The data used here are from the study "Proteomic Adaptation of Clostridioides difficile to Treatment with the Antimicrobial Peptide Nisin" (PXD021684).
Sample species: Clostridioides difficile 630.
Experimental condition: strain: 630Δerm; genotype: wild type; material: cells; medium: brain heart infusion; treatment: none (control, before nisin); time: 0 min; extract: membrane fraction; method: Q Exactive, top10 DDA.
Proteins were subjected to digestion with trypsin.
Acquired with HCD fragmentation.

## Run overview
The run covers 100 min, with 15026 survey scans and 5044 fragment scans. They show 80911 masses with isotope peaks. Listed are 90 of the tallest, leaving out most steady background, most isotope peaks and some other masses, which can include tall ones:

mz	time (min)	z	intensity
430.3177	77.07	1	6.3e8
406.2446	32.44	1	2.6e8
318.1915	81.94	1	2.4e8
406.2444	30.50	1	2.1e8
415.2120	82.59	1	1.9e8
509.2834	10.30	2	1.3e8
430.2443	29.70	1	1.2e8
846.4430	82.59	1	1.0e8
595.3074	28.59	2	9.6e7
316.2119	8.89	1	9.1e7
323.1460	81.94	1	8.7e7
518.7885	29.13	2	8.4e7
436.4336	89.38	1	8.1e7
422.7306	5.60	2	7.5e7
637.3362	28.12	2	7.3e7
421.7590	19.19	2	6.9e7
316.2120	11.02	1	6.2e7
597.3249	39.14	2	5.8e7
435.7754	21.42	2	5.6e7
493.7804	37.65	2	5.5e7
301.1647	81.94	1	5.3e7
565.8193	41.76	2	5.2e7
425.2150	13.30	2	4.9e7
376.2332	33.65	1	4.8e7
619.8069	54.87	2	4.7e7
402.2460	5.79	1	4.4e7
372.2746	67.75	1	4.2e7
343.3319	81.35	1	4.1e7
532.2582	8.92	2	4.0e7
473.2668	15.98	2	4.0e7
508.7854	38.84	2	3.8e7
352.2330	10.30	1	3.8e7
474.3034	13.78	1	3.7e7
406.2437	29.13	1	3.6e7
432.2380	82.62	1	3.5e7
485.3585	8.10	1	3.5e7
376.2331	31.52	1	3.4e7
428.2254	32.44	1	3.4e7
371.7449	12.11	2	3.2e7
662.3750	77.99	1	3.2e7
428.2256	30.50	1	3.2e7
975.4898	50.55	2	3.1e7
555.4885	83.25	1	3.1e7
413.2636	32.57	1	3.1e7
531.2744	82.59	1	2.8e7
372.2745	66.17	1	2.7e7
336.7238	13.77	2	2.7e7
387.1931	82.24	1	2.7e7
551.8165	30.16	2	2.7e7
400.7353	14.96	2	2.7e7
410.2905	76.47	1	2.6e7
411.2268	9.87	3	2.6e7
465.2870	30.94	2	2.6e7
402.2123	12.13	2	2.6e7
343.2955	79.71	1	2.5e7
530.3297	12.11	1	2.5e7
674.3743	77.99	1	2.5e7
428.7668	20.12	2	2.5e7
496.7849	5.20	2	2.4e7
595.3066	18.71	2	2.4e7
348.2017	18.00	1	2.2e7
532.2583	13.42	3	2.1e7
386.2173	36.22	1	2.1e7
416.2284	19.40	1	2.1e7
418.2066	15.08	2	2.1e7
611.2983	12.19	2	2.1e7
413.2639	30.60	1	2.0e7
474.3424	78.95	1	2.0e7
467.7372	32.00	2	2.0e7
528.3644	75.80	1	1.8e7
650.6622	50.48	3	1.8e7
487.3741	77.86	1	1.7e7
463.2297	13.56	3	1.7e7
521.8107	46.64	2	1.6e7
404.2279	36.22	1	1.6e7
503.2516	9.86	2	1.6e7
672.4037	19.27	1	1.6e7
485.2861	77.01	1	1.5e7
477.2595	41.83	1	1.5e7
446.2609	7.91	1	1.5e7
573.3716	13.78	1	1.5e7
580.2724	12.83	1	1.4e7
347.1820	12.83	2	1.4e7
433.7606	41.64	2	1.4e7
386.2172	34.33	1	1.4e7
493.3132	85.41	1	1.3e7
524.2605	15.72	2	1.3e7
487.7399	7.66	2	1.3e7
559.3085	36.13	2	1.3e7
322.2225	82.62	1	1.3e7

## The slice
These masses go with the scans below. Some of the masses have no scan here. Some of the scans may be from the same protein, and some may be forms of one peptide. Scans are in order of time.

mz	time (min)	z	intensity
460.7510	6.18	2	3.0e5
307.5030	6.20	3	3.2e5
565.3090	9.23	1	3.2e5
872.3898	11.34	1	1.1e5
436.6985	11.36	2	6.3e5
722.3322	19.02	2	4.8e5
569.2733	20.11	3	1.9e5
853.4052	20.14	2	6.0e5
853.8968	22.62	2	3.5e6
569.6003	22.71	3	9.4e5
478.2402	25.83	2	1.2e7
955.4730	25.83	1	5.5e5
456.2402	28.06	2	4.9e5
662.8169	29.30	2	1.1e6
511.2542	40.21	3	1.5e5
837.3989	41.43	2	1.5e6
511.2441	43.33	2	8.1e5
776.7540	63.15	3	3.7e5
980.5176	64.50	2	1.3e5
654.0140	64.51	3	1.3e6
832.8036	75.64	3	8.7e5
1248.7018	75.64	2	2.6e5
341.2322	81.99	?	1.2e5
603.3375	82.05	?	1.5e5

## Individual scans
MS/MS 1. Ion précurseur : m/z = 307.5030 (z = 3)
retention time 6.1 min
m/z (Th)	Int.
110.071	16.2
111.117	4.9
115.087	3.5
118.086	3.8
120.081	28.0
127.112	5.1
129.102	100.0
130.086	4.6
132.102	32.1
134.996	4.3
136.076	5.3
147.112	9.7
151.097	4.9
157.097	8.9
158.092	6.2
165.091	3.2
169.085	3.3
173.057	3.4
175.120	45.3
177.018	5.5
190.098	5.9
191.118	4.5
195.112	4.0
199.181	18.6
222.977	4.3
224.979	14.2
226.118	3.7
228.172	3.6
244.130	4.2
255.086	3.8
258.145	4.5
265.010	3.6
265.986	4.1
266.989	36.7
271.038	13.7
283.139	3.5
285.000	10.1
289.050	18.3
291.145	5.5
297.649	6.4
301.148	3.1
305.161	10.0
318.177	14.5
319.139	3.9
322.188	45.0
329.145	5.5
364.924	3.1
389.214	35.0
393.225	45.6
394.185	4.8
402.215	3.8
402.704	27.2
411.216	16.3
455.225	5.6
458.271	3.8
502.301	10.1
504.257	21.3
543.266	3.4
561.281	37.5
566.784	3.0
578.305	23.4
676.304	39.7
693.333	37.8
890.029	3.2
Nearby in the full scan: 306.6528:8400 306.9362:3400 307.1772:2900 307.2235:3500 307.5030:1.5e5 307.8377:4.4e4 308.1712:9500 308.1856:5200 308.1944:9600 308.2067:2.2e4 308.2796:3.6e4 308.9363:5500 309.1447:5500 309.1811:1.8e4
Fragment matches: 175.120 is y_1 +R; 322.188 is y_2 +F; 393.225 is y_3 +A; 578.305 is y_5 +GQ; 693.333 is y_6 +D; 411.216 is y_7++ +K; 228.172 is b_2 +VK; 158.092 is y_1-NH3; 305.161 is y_2-NH3; 504.257 is y_4-NH3; 561.281 is y_5-NH3; 676.304 is y_6-NH3; 402.215 is y_7-H2O++; 402.704 is y_7-NH3++; 173.057 is int DG; 244.130 is int KD; 301.148 is int KDG; 120.081 is immonium F
Putative peptide: VKDGQAFR, probability 99%
Protein: Sodium:alanine symporter (CD630_16960, Q186Q3)

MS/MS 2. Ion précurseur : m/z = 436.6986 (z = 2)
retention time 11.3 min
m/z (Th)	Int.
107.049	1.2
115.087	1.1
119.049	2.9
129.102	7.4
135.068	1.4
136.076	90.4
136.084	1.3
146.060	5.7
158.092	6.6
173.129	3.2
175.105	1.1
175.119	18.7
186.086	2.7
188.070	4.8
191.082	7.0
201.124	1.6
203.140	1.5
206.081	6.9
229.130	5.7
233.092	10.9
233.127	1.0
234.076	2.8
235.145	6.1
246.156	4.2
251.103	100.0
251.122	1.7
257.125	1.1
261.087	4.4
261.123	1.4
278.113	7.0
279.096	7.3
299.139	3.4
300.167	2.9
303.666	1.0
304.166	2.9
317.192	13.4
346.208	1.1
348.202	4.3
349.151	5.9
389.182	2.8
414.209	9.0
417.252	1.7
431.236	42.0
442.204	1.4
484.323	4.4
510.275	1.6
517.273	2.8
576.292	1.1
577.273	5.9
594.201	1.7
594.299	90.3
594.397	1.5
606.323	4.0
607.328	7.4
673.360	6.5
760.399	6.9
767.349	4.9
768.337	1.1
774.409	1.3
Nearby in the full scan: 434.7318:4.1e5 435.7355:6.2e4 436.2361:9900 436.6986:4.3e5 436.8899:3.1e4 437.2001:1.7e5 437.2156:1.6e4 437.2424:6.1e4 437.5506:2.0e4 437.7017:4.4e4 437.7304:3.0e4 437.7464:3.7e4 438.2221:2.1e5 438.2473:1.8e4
Fragment matches: 175.119 is y_1 +R; 246.156 is y_2 +A; 317.192 is y_3 +A; 431.236 is y_4 +N; 594.299 is y_5 +Y; 279.096 is b_2 +DY; 158.092 is y_1-NH3; 229.130 is y_2-NH3; 300.167 is y_3-NH3; 414.209 is y_4-NH3; 577.273 is y_5-NH3; 261.087 is b_2-H2O; 251.103 is a_2; 186.086 is int NA; 257.125 is int NAA; 278.113 is int YN; 349.151 is int YNA; 136.076 is immonium Y
Putative peptide: DYYNAAR, probability 90%
Protein: ABC transporter permease (ssuC_4, A0AAX3GXX1)

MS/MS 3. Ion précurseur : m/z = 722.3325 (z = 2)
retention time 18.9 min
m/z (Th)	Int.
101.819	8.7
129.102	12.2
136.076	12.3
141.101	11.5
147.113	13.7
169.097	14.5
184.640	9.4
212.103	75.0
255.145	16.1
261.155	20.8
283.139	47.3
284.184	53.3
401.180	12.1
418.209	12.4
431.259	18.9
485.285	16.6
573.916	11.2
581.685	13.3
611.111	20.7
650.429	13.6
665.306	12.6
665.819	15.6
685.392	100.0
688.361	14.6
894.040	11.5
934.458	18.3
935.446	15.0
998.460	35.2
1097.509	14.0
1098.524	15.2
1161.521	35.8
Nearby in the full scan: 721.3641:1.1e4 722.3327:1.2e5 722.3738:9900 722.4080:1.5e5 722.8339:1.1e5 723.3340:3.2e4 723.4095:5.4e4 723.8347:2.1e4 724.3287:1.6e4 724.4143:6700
Fragment matches: 147.113 is y_1 +K; 261.155 is y_2 +N; 431.259 is y_4 +GL; 688.361 is y_6 +EQ; 998.460 is y_8 +YM(+15.99); 1161.521 is y_9 +Y; 665.306 is y_11++ +PA; 212.103 is b_3 +GGP; 283.139 is b_4 +A; 129.102 is y_1-H2O; 934.458 is y_8-CH4SO; 255.145 is a_4; 141.101 is int PA-CO; 169.097 is int PA; 136.076 is immonium Y
Putative peptide: GGPAYYM(+15.99)EQGLNK, probability 99%
Protein: Sodium:alanine symporter (CD630_16960, Q186Q3)

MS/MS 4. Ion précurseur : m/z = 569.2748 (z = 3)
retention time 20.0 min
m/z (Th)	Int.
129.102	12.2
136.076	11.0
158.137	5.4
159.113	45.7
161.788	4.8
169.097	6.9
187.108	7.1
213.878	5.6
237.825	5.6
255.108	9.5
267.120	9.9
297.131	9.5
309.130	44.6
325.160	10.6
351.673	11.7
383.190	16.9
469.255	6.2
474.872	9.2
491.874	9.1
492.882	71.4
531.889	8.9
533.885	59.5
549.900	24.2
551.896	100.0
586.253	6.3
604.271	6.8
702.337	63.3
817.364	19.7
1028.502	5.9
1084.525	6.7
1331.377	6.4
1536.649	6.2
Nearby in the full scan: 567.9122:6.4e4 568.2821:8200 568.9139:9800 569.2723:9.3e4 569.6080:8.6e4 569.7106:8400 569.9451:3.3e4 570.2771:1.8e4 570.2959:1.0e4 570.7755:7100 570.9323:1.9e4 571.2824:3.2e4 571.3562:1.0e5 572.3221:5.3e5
Fragment matches: 702.337 is y_6; 351.673 is y_6++; 817.364 is y_7 +D; 1084.525 is y_10 +PAV; 187.108 is b_2 +SV; 129.102 is y_1-H2O; 169.097 is b_2-H2O; 604.271 is b_6-H2O; 159.113 is a_2; 383.190 is int PAVD; 136.076 is immonium Y
Putative peptide: SVNGTYPAVDPENTNK, probability 90%
Protein: Flagellar biosynthesis protein FlhA (flhA, Q18CZ8)

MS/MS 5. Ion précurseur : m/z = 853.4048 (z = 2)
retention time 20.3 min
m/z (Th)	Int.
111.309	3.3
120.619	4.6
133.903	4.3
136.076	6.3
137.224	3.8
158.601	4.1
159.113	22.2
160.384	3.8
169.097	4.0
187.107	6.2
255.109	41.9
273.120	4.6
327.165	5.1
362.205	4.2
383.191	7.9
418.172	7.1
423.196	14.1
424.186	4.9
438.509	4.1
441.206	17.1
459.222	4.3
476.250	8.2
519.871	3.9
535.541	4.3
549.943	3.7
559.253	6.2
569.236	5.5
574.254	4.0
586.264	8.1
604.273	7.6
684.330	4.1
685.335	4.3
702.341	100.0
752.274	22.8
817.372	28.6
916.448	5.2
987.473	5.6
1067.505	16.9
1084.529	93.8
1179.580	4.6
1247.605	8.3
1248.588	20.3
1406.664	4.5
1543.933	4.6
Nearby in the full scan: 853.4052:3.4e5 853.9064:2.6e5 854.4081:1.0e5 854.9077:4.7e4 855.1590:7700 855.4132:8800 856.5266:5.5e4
The same neutral mass as scan 4, in a different charge state and at about the same time. Shared peaks include scan 4's b_2, y_6, y_7 and y_10.
Fragment matches: 362.205 is y_3 +TNK; 476.250 is y_4 +N; 702.341 is y_6 +PE; 817.372 is y_7 +D; 916.448 is y_8 +V; 987.473 is y_9 +A; 1084.529 is y_10 +P; 1247.605 is y_11 +Y; 187.107 is b_2 +SV; 459.222 is b_5 +NGT; 684.330 is y_6-H2O; 1067.505 is y_10-NH3; 169.097 is b_2-H2O; 441.206 is b_5-H2O; 604.273 is b_6-H2O; 159.113 is a_2; 255.109 is int NGT-H2O; 273.120 is int NGT; 383.191 is int PAVD; 136.076 is immonium Y
Putative peptide: SVNGTYPAVDPENTNK, probability 99%
Protein: Flagellar biosynthesis protein FlhA (flhA, Q18CZ8)

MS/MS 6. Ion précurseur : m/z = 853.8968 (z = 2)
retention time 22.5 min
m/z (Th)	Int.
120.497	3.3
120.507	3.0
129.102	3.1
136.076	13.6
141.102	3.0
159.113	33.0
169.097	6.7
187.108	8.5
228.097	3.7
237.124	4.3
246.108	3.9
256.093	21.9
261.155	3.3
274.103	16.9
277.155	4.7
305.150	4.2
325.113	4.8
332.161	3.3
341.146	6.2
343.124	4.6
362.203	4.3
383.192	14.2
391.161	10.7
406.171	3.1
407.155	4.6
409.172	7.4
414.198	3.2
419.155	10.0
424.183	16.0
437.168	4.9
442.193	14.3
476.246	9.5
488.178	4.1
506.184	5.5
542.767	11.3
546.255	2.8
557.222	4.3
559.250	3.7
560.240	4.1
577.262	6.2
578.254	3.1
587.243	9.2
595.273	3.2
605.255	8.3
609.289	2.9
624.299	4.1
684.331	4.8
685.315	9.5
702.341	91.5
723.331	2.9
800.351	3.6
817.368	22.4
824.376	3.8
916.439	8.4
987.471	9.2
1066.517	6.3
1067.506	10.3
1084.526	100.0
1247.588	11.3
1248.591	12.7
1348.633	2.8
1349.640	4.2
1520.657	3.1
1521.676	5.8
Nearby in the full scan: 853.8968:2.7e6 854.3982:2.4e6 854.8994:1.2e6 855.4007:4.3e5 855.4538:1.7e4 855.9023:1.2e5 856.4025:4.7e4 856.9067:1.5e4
Compared with scan 4, the neutral mass is about 0.98 Da heavier. Recurring here: scan 4's b_2, y_6, y_7 and y_10.
Fragment matches: 261.155 is y_2 +NK; 362.203 is y_3 +T; 476.246 is y_4 +N; 702.341 is y_6 +PE; 817.368 is y_7 +D; 916.439 is y_8 +V; 987.471 is y_9 +A; 1084.526 is y_10 +P; 542.767 is y_10++; 1247.588 is y_11 +Y; 624.299 is y_11++; 1348.633 is y_12 +T; 187.108 is b_2 +SV; 129.102 is y_1-H2O; 684.331 is y_6-H2O; 685.315 is y_6-NH3; 1066.517 is y_10-H2O; 1067.506 is y_10-NH3; 169.097 is b_2-H2O; 341.146 is b_4-H2O; 442.193 is b_5-H2O; 605.255 is b_6-H2O; 159.113 is a_2; 256.093 is int N(+0.98)GT-H2O; 274.103 is int N(+0.98)GT; 332.161 is int YPA; 383.192 is int PAVD; 437.168 is int N(+0.98)GTY; 609.289 is int PAVDPE; 136.076 is immonium Y; 1248.591 is y_11 iso1; 1349.640 is y_12 iso1
Putative peptide: SVN(+0.98)GTYPAVDPENTNK, probability 98%
Protein: Flagellar biosynthesis protein FlhA (flhA, Q18CZ8)

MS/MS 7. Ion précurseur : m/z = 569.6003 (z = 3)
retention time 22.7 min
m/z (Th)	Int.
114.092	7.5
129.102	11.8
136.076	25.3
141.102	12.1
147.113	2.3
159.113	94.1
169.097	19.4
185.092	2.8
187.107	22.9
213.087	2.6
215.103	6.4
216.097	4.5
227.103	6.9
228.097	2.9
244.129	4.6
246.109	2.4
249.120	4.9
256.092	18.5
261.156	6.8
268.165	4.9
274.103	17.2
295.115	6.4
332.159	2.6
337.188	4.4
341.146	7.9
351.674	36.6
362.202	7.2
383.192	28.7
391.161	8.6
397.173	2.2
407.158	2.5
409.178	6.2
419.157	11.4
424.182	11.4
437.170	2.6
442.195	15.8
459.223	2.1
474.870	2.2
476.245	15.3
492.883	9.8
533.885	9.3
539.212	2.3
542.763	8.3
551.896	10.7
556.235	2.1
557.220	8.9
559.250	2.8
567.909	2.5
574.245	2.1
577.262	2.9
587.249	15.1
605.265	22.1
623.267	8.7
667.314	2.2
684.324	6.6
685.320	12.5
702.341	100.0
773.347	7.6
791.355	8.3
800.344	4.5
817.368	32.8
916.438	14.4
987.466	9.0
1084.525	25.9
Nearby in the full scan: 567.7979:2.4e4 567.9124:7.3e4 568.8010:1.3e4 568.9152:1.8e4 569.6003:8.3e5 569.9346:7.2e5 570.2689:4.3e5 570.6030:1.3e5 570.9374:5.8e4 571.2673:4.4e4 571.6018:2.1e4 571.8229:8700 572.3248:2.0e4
Same neutral mass as scan 6, in a different charge state and at about the same time. Shared peaks include that scan's y_3, y_4, y_6, y_7, y_8, y_9, y_10 and y_10++.
Fragment matches: 147.113 is y_1 +K; 261.156 is y_2 +N; 362.202 is y_3 +T; 476.245 is y_4 +N; 702.341 is y_6 +PE; 351.674 is y_6++; 817.368 is y_7 +D; 916.438 is y_8 +V; 987.466 is y_9 +A; 1084.525 is y_10 +P; 542.763 is y_10++; 187.107 is b_2 +SV; 623.267 is b_6; 791.355 is b_8 +PA; 129.102 is y_1-H2O; 244.129 is y_2-NH3; 459.223 is y_4-NH3; 684.324 is y_6-H2O; 685.320 is y_6-NH3; 800.344 is y_7-NH3; 169.097 is b_2-H2O; 341.146 is b_4-H2O; 442.195 is b_5-H2O; 773.347 is b_8-H2O; 159.113 is a_2; 185.092 is int DP-CO; 213.087 is int DP; 215.103 is int VN(+0.98); 216.097 is int NT; 227.103 is int PE; 256.092 is int N(+0.98)GT-H2O; 268.165 is int PAV; 274.103 is int N(+0.98)GT; 332.159 is int YPA; 383.192 is int PAVD; 437.170 is int N(+0.98)GTY; 556.235 is int PENTN; 136.076 is immonium Y
Putative peptide: SVN(+0.98)GTYPAVDPENTNK, probability 95%
Protein: Flagellar biosynthesis protein FlhA (flhA, Q18CZ8)

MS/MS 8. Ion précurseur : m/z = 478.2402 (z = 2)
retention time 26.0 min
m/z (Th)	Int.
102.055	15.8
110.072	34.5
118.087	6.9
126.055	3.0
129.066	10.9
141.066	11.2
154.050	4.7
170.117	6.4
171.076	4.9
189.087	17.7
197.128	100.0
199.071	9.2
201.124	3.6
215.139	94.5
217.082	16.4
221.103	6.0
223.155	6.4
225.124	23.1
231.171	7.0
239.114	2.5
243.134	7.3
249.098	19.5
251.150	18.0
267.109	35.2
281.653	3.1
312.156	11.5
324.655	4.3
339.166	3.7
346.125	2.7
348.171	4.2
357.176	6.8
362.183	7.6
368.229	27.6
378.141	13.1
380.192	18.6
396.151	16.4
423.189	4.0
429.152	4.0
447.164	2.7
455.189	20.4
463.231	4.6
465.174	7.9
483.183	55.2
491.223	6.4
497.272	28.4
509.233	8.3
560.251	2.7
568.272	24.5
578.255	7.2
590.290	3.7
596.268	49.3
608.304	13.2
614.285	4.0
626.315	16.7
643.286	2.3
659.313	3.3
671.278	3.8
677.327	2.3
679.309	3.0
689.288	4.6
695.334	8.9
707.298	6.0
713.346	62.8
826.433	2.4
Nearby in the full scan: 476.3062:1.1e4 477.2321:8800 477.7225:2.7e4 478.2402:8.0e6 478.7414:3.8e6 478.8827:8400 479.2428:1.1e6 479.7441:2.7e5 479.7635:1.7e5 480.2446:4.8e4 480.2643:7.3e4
Fragment matches: 118.087 is y_1 +V; 231.171 is y_2 +L; 368.229 is y_3 +H; 497.272 is y_4 +E; 626.315 is y_5 +E; 713.346 is y_6 +S; 357.176 is y_6++; 826.433 is y_7 +L; 243.134 is b_2 +EL; 608.304 is y_5-H2O; 695.334 is y_6-H2O; 348.171 is y_6-H2O++; 225.124 is b_2-H2O; 312.156 is b_3-H2O; 707.298 is b_6-H2O; 102.055 is a_1; 215.139 is a_2; 346.125 is int SEE; 362.183 is int EHL-H2O; 378.141 is int EEH-H2O; 380.192 is int EHL; 396.151 is int EEH; 483.183 is int SEEH; 509.233 is int EEHL; 110.072 is immonium H
Putative peptide: ELSEEHLV, probability 99%
Protein: Sodium:alanine symporter (CD630_16960, Q186Q3)

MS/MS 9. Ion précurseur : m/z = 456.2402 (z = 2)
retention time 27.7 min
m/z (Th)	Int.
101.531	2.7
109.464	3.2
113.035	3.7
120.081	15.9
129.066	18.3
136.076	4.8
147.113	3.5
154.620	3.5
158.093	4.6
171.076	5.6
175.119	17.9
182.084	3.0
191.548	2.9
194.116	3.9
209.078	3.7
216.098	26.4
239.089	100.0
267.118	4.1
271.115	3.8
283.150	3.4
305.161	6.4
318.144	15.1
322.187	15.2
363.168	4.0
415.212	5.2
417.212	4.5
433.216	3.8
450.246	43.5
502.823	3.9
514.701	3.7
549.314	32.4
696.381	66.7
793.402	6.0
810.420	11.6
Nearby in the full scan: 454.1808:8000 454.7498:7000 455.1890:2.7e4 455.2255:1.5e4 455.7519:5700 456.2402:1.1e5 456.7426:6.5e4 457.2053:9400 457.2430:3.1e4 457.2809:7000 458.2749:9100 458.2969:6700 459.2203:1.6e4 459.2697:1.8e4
Fragment matches: 175.119 is y_1 +R; 322.187 is y_2 +F; 450.246 is y_3 +Q; 549.314 is y_4 +V; 696.381 is y_5 +F; 810.420 is y_6 +N; 216.098 is b_2 +TN; 363.168 is b_3 +F; 158.093 is y_1-NH3; 305.161 is y_2-NH3; 433.216 is y_3-NH3; 793.402 is y_6-NH3; 120.081 is immonium F
Putative peptide: TNFVQFR, probability 99%
Protein: Sodium:alanine symporter (CD630_16960, Q186Q3)

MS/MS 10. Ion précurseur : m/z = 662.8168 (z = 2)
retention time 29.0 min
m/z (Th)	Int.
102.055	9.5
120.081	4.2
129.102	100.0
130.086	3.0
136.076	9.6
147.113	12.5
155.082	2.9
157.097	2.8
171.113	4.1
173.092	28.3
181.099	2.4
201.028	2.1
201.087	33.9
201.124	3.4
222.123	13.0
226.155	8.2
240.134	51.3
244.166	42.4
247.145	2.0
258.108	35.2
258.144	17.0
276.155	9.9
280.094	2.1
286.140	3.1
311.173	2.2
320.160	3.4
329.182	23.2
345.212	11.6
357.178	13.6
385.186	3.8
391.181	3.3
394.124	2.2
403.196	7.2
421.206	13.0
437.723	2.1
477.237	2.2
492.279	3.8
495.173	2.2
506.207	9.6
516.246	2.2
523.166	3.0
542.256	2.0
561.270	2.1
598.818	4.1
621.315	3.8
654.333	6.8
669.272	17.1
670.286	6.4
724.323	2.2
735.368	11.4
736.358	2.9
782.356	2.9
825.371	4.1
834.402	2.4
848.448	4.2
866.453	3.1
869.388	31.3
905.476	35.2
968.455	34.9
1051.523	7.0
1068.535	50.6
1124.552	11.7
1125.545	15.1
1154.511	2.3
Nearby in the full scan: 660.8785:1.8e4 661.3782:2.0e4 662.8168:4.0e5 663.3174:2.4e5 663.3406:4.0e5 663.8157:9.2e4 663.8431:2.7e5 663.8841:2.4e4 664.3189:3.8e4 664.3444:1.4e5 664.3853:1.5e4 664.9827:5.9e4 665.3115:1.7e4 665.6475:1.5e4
Fragment matches: 147.113 is y_1 +K; 276.155 is y_2 +E; 391.181 is y_3 +D; 506.207 is y_4 +D; 669.272 is y_5 +Y; 782.356 is y_6 +I; 869.388 is y_7 +S; 968.455 is y_8 +V; 1124.552 is y_10 +GV; 201.087 is b_2 +AE; 258.108 is b_3 +G; 357.178 is b_4 +V; 129.102 is y_1-H2O; 130.086 is y_1-NH3; 258.144 is y_2-H2O; 173.092 is a_2; 329.182 is a_4; 286.140 is int EGV; 394.124 is int YDD; 523.166 is int YDDE; 102.055 is immonium E; 136.076 is immonium Y
Putative peptide: AEGVVSIYDDEK, probability 99%
Protein: Flagellar biosynthesis protein FlhA (flhA, Q18CZ8)

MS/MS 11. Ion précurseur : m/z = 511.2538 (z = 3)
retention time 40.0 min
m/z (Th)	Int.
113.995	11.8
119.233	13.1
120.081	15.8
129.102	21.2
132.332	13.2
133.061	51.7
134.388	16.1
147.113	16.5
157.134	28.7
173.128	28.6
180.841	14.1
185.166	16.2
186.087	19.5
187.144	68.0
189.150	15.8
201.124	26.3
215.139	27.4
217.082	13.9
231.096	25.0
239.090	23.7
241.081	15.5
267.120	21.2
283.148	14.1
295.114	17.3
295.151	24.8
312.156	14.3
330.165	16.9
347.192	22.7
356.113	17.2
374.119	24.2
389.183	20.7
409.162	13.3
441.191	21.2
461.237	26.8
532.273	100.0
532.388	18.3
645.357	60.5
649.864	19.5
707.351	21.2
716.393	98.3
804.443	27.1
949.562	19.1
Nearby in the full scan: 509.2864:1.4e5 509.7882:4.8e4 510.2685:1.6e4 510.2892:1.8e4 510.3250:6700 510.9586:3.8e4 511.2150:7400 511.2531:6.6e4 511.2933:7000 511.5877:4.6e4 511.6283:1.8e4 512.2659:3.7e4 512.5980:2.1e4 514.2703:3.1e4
Fragment matches: nothing assigned
Putative peptide: unknown

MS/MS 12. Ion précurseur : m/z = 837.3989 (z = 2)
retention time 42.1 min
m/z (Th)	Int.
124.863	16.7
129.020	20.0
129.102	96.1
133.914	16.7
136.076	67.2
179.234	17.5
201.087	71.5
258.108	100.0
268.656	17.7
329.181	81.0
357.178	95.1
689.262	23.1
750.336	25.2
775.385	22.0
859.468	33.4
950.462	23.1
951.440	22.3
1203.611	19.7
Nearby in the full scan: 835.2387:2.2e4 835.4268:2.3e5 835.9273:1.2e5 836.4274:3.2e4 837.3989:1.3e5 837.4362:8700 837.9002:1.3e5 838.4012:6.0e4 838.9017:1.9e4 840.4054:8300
Against scan 10, the neutral mass is about 349.16 Da heavier. The peaks in common include scan 10's b_2, b_3 and b_4.
Fragment matches: 201.087 is b_2 +AE; 258.108 is b_3 +G; 357.178 is b_4 +V; 329.181 is a_4; 136.076 is immonium Y
Putative peptide: AEGVVSIYDDEKVYS, probability 60%
Protein: Flagellar biosynthesis protein FlhA (flhA, Q18CZ8), if the peptide is right

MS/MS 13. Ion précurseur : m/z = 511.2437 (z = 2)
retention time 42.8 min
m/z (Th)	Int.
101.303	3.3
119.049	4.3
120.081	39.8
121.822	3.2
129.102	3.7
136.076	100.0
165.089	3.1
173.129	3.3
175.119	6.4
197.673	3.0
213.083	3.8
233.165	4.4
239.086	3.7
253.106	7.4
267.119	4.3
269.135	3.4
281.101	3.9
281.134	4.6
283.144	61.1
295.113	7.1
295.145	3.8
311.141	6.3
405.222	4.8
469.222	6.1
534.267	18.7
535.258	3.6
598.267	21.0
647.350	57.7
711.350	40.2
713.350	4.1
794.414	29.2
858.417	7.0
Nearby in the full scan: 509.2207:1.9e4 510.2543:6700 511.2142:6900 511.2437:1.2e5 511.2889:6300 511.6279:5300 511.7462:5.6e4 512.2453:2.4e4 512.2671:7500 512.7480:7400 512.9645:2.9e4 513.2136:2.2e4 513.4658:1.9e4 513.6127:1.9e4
Fragment matches: 175.119 is y_1 +R; 469.222 is y_3 +M(+15.99)F; 598.267 is y_4 +E; 711.350 is y_5 +I; 858.417 is y_6 +F; 311.141 is b_2 +YF; 405.222 is y_3-CH4SO; 534.267 is y_4-CH4SO; 647.350 is y_5-CH4SO; 794.414 is y_6-CH4SO; 535.258 is b_4-H2O; 283.144 is a_2; 267.119 is int M(+15.99)F-CO; 295.113 is int M(+15.99)F; 120.081 is immonium F; 136.076 is immonium Y
Putative peptide: YFIEM(+15.99)FR, probability 99%
Protein: Sodium:alanine symporter (CD630_16960, Q186Q3)

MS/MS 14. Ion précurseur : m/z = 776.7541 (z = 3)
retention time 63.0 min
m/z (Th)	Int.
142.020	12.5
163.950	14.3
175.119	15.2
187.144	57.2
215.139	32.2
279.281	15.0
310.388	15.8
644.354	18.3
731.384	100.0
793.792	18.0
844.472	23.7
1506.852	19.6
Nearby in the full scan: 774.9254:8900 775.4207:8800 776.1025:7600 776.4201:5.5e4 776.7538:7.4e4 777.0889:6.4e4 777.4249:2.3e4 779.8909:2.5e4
Fragment matches: 175.119 is y_1 +R; 644.354 is y_5; 731.384 is y_6 +S; 844.472 is y_7 +I; 215.139 is b_2 +TI; 187.144 is a_2
Putative peptide: TIVVATLSPETEELISNNLQR at M+1, probability 90%
Protein: Flagellar biosynthesis protein FlhA (flhA, Q18CZ8)

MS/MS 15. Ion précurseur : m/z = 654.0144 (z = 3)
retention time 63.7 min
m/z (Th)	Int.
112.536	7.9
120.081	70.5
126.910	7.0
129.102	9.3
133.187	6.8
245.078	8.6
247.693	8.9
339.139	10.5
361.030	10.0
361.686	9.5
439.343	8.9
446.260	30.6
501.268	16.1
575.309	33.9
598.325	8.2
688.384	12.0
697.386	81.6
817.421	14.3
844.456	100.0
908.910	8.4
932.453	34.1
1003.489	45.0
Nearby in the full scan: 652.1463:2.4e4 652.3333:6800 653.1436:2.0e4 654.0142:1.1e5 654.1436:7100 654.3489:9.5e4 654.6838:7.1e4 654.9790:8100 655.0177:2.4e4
Fragment matches: 446.260 is y_4; 575.309 is y_5 +E; 688.384 is y_6 +I; 817.421 is y_7 +E; 932.453 is y_8 +D; 1003.489 is y_9 +A; 501.268 is b_5; 598.325 is b_6 +P; 697.386 is b_7 +V; 844.456 is b_8 +F; 129.102 is y_1-H2O; 245.078 is int DE; 120.081 is immonium F
Putative peptide: SGIKDPVFIADEIEGLEK, probability 99%
Protein: Sodium:alanine symporter (CD630_16960, Q186Q3)

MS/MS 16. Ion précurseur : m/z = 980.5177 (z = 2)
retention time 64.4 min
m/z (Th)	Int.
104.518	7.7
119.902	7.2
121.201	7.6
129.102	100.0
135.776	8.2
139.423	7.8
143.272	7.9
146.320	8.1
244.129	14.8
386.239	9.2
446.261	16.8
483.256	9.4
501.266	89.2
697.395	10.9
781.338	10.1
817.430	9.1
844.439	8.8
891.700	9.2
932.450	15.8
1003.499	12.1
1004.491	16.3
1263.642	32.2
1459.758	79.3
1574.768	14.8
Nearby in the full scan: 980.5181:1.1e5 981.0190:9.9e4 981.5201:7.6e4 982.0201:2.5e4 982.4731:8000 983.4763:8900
The same neutral mass as scan 15, at another charge. The peaks in common include that scan's b_5, b_7, y_4, y_7, y_8 and y_9.
Fragment matches: 446.261 is y_4; 817.430 is y_7 +EIE; 932.450 is y_8 +D; 1003.499 is y_9 +A; 1263.642 is y_11 +FI; 1459.758 is y_13 +PV; 1574.768 is y_14 +D; 386.239 is b_4; 501.266 is b_5 +D; 697.395 is b_7 +PV; 129.102 is y_1-H2O; 483.256 is b_5-H2O; 244.129 is int KD
Putative peptide: SGIKDPVFIADEIEGLEK, probability 90%
Protein: Sodium:alanine symporter (CD630_16960, Q186Q3)

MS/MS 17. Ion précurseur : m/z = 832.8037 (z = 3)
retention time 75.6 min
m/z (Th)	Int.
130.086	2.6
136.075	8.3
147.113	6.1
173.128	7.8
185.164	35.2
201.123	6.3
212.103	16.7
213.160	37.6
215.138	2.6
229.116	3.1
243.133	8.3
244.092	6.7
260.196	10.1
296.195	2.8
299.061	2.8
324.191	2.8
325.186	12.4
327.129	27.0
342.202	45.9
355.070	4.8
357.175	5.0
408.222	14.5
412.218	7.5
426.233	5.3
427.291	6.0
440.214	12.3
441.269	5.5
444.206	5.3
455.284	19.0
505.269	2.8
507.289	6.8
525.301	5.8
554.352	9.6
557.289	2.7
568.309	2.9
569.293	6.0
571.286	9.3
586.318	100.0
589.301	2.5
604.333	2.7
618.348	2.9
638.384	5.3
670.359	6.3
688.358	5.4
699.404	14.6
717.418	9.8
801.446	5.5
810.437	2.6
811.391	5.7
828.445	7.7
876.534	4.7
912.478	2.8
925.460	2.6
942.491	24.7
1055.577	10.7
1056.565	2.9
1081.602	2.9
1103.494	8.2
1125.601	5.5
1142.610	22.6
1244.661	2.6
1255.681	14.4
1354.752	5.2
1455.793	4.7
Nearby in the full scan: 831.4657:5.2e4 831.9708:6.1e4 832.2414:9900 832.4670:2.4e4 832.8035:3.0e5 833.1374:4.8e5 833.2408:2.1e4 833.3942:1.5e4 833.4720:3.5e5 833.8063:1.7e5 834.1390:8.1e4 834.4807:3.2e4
Fragment matches: 147.113 is y_1 +K; 260.196 is y_2 +I; 586.318 is y_5 +PND; 699.404 is y_6 +I; 828.445 is y_7 +E; 942.491 is y_8 +N; 1055.577 is y_9 +L; 1142.610 is y_10 +S; 1255.681 is y_11 +L; 1354.752 is y_12 +V; 1455.793 is y_13 +T; 213.160 is b_2 +LV; 342.202 is b_3 +E; 455.284 is b_4 +I; 554.352 is b_5 +V; 717.418 is b_6 +Y; 130.086 is y_1-NH3; 568.309 is y_5-H2O; 569.293 is y_5-NH3; 810.437 is y_7-H2O; 925.460 is y_8-NH3; 324.191 is b_3-H2O; 1125.601 is b_10-NH3; 185.164 is a_2; 427.291 is a_4; 173.128 is int TV-CO; 201.123 is int TV; 212.103 is int PN; 215.138 is int LT; 229.116 is int VE; 243.133 is int EI; 244.092 is int NE; 325.186 is int PNL; 327.129 is int PND; 357.175 is int LNE; 426.233 is int PNLT; 440.214 is int IPND; 441.269 is int VEIV; 444.206 is int SLNE; 505.269 is int EIVY; 525.301 is int PNLTV; 638.384 is int PNLTVL; 136.075 is immonium Y
Putative peptide: LVEIVYPNLTVLSLNEIPNDIK, probability 99%
Protein: Flagellar biosynthesis protein FlhA (flhA, Q18CZ8)

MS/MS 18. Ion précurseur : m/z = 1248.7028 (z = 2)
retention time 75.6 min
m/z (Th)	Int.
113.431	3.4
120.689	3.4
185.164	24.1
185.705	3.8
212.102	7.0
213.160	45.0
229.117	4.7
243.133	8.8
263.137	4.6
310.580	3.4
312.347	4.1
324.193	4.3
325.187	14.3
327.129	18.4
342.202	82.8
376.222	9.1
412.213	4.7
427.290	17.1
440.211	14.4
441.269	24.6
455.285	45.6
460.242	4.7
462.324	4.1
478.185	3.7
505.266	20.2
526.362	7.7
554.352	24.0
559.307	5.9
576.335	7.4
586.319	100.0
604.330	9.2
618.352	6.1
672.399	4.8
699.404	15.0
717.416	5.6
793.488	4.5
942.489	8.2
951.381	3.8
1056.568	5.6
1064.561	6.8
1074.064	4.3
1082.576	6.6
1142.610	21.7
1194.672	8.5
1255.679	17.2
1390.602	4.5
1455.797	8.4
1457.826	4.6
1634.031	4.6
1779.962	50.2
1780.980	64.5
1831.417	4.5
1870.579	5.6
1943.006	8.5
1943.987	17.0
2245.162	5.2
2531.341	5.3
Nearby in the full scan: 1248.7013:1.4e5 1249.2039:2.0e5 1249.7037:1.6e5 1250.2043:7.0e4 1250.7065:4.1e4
Same neutral mass as scan 17, at another charge and at about the same time. The peaks in common include scan 17's b_5, b_6, y_5, y_6, y_8, y_10, y_11 and y_13.
Fragment matches: 586.319 is y_5; 699.404 is y_6 +I; 942.489 is y_8 +NE; 1142.610 is y_10 +SL; 1255.679 is y_11 +L; 1455.797 is y_13 +TV; 1779.962 is y_16 +PNL; 213.160 is b_2 +LV; 342.202 is b_3 +E; 455.285 is b_4 +I; 554.352 is b_5 +V; 717.416 is b_6 +Y; 324.193 is b_3-H2O; 1780.980 is b_16-NH3; 185.164 is a_2; 427.290 is a_4; 526.362 is a_5; 212.102 is int PN; 229.117 is int VE; 243.133 is int EI; 263.137 is int VY; 325.187 is int PNL; 327.129 is int PND; 376.222 is int IVY; 440.211 is int IPND; 441.269 is int VEIV; 505.266 is int EIVY
Putative peptide: LVEIVYPNLTVLSLNEIPNDIK, probability 99%
Protein: Flagellar biosynthesis protein FlhA (flhA, Q18CZ8)

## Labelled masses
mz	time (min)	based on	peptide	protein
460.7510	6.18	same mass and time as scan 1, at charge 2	VKDGQAFR	Sodium:alanine symporter (Q186Q3)
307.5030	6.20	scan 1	VKDGQAFR	Sodium:alanine symporter (Q186Q3)
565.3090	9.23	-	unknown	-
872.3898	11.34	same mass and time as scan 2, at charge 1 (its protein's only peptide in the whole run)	DYYNAAR	ABC transporter permease (A0AAX3GXX1) (rests on one peptide)
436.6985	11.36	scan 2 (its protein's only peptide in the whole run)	DYYNAAR	ABC transporter permease (A0AAX3GXX1) (rests on one peptide)
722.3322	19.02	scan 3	GGPAYYM(+15.99)EQGLNK	Sodium:alanine symporter (Q186Q3)
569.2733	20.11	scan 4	SVNGTYPAVDPENTNK	flhA
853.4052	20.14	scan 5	SVNGTYPAVDPENTNK	flhA
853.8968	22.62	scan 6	SVN(+0.98)GTYPAVDPENTNK	flhA
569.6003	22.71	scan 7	SVN(+0.98)GTYPAVDPENTNK	flhA
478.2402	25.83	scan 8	ELSEEHLV	Sodium:alanine symporter (Q186Q3)
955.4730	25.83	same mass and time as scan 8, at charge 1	ELSEEHLV	Sodium:alanine symporter (Q186Q3)
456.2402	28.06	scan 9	TNFVQFR	Sodium:alanine symporter (Q186Q3)
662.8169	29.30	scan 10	AEGVVSIYDDEK	flhA
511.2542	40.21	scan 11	unknown	-
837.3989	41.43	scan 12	AEGVVSIYDDEKVYS (uncertain)	flhA, if the peptide is right
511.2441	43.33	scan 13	YFIEM(+15.99)FR	Sodium:alanine symporter (Q186Q3)
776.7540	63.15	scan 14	TIVVATLSPETEELISNNLQR at M+1	flhA
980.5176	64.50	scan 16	SGIKDPVFIADEIEGLEK	Sodium:alanine symporter (Q186Q3)
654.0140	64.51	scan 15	SGIKDPVFIADEIEGLEK	Sodium:alanine symporter (Q186Q3)
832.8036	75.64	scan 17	LVEIVYPNLTVLSLNEIPNDIK	flhA
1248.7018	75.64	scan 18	LVEIVYPNLTVLSLNEIPNDIK	flhA
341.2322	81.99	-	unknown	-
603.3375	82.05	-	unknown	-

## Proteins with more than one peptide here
- Scans 1, 3, 8, 9, 13, 15 and 16: 6 peptides of Sodium:alanine symporter (CD630_16960, Q186Q3). These scans cover residues 42-55, 132-152, 452-469 and 476-483 of its 483 residues.
- Scans 4, 5, 6, 7, 10, 14, 17 and 18: 4 peptides of Flagellar biosynthesis protein FlhA (flhA, Q18CZ8). These scans cover residues 583-619, 653-674 and 677-688 of its 691 residues. Scan 12 may belong here too.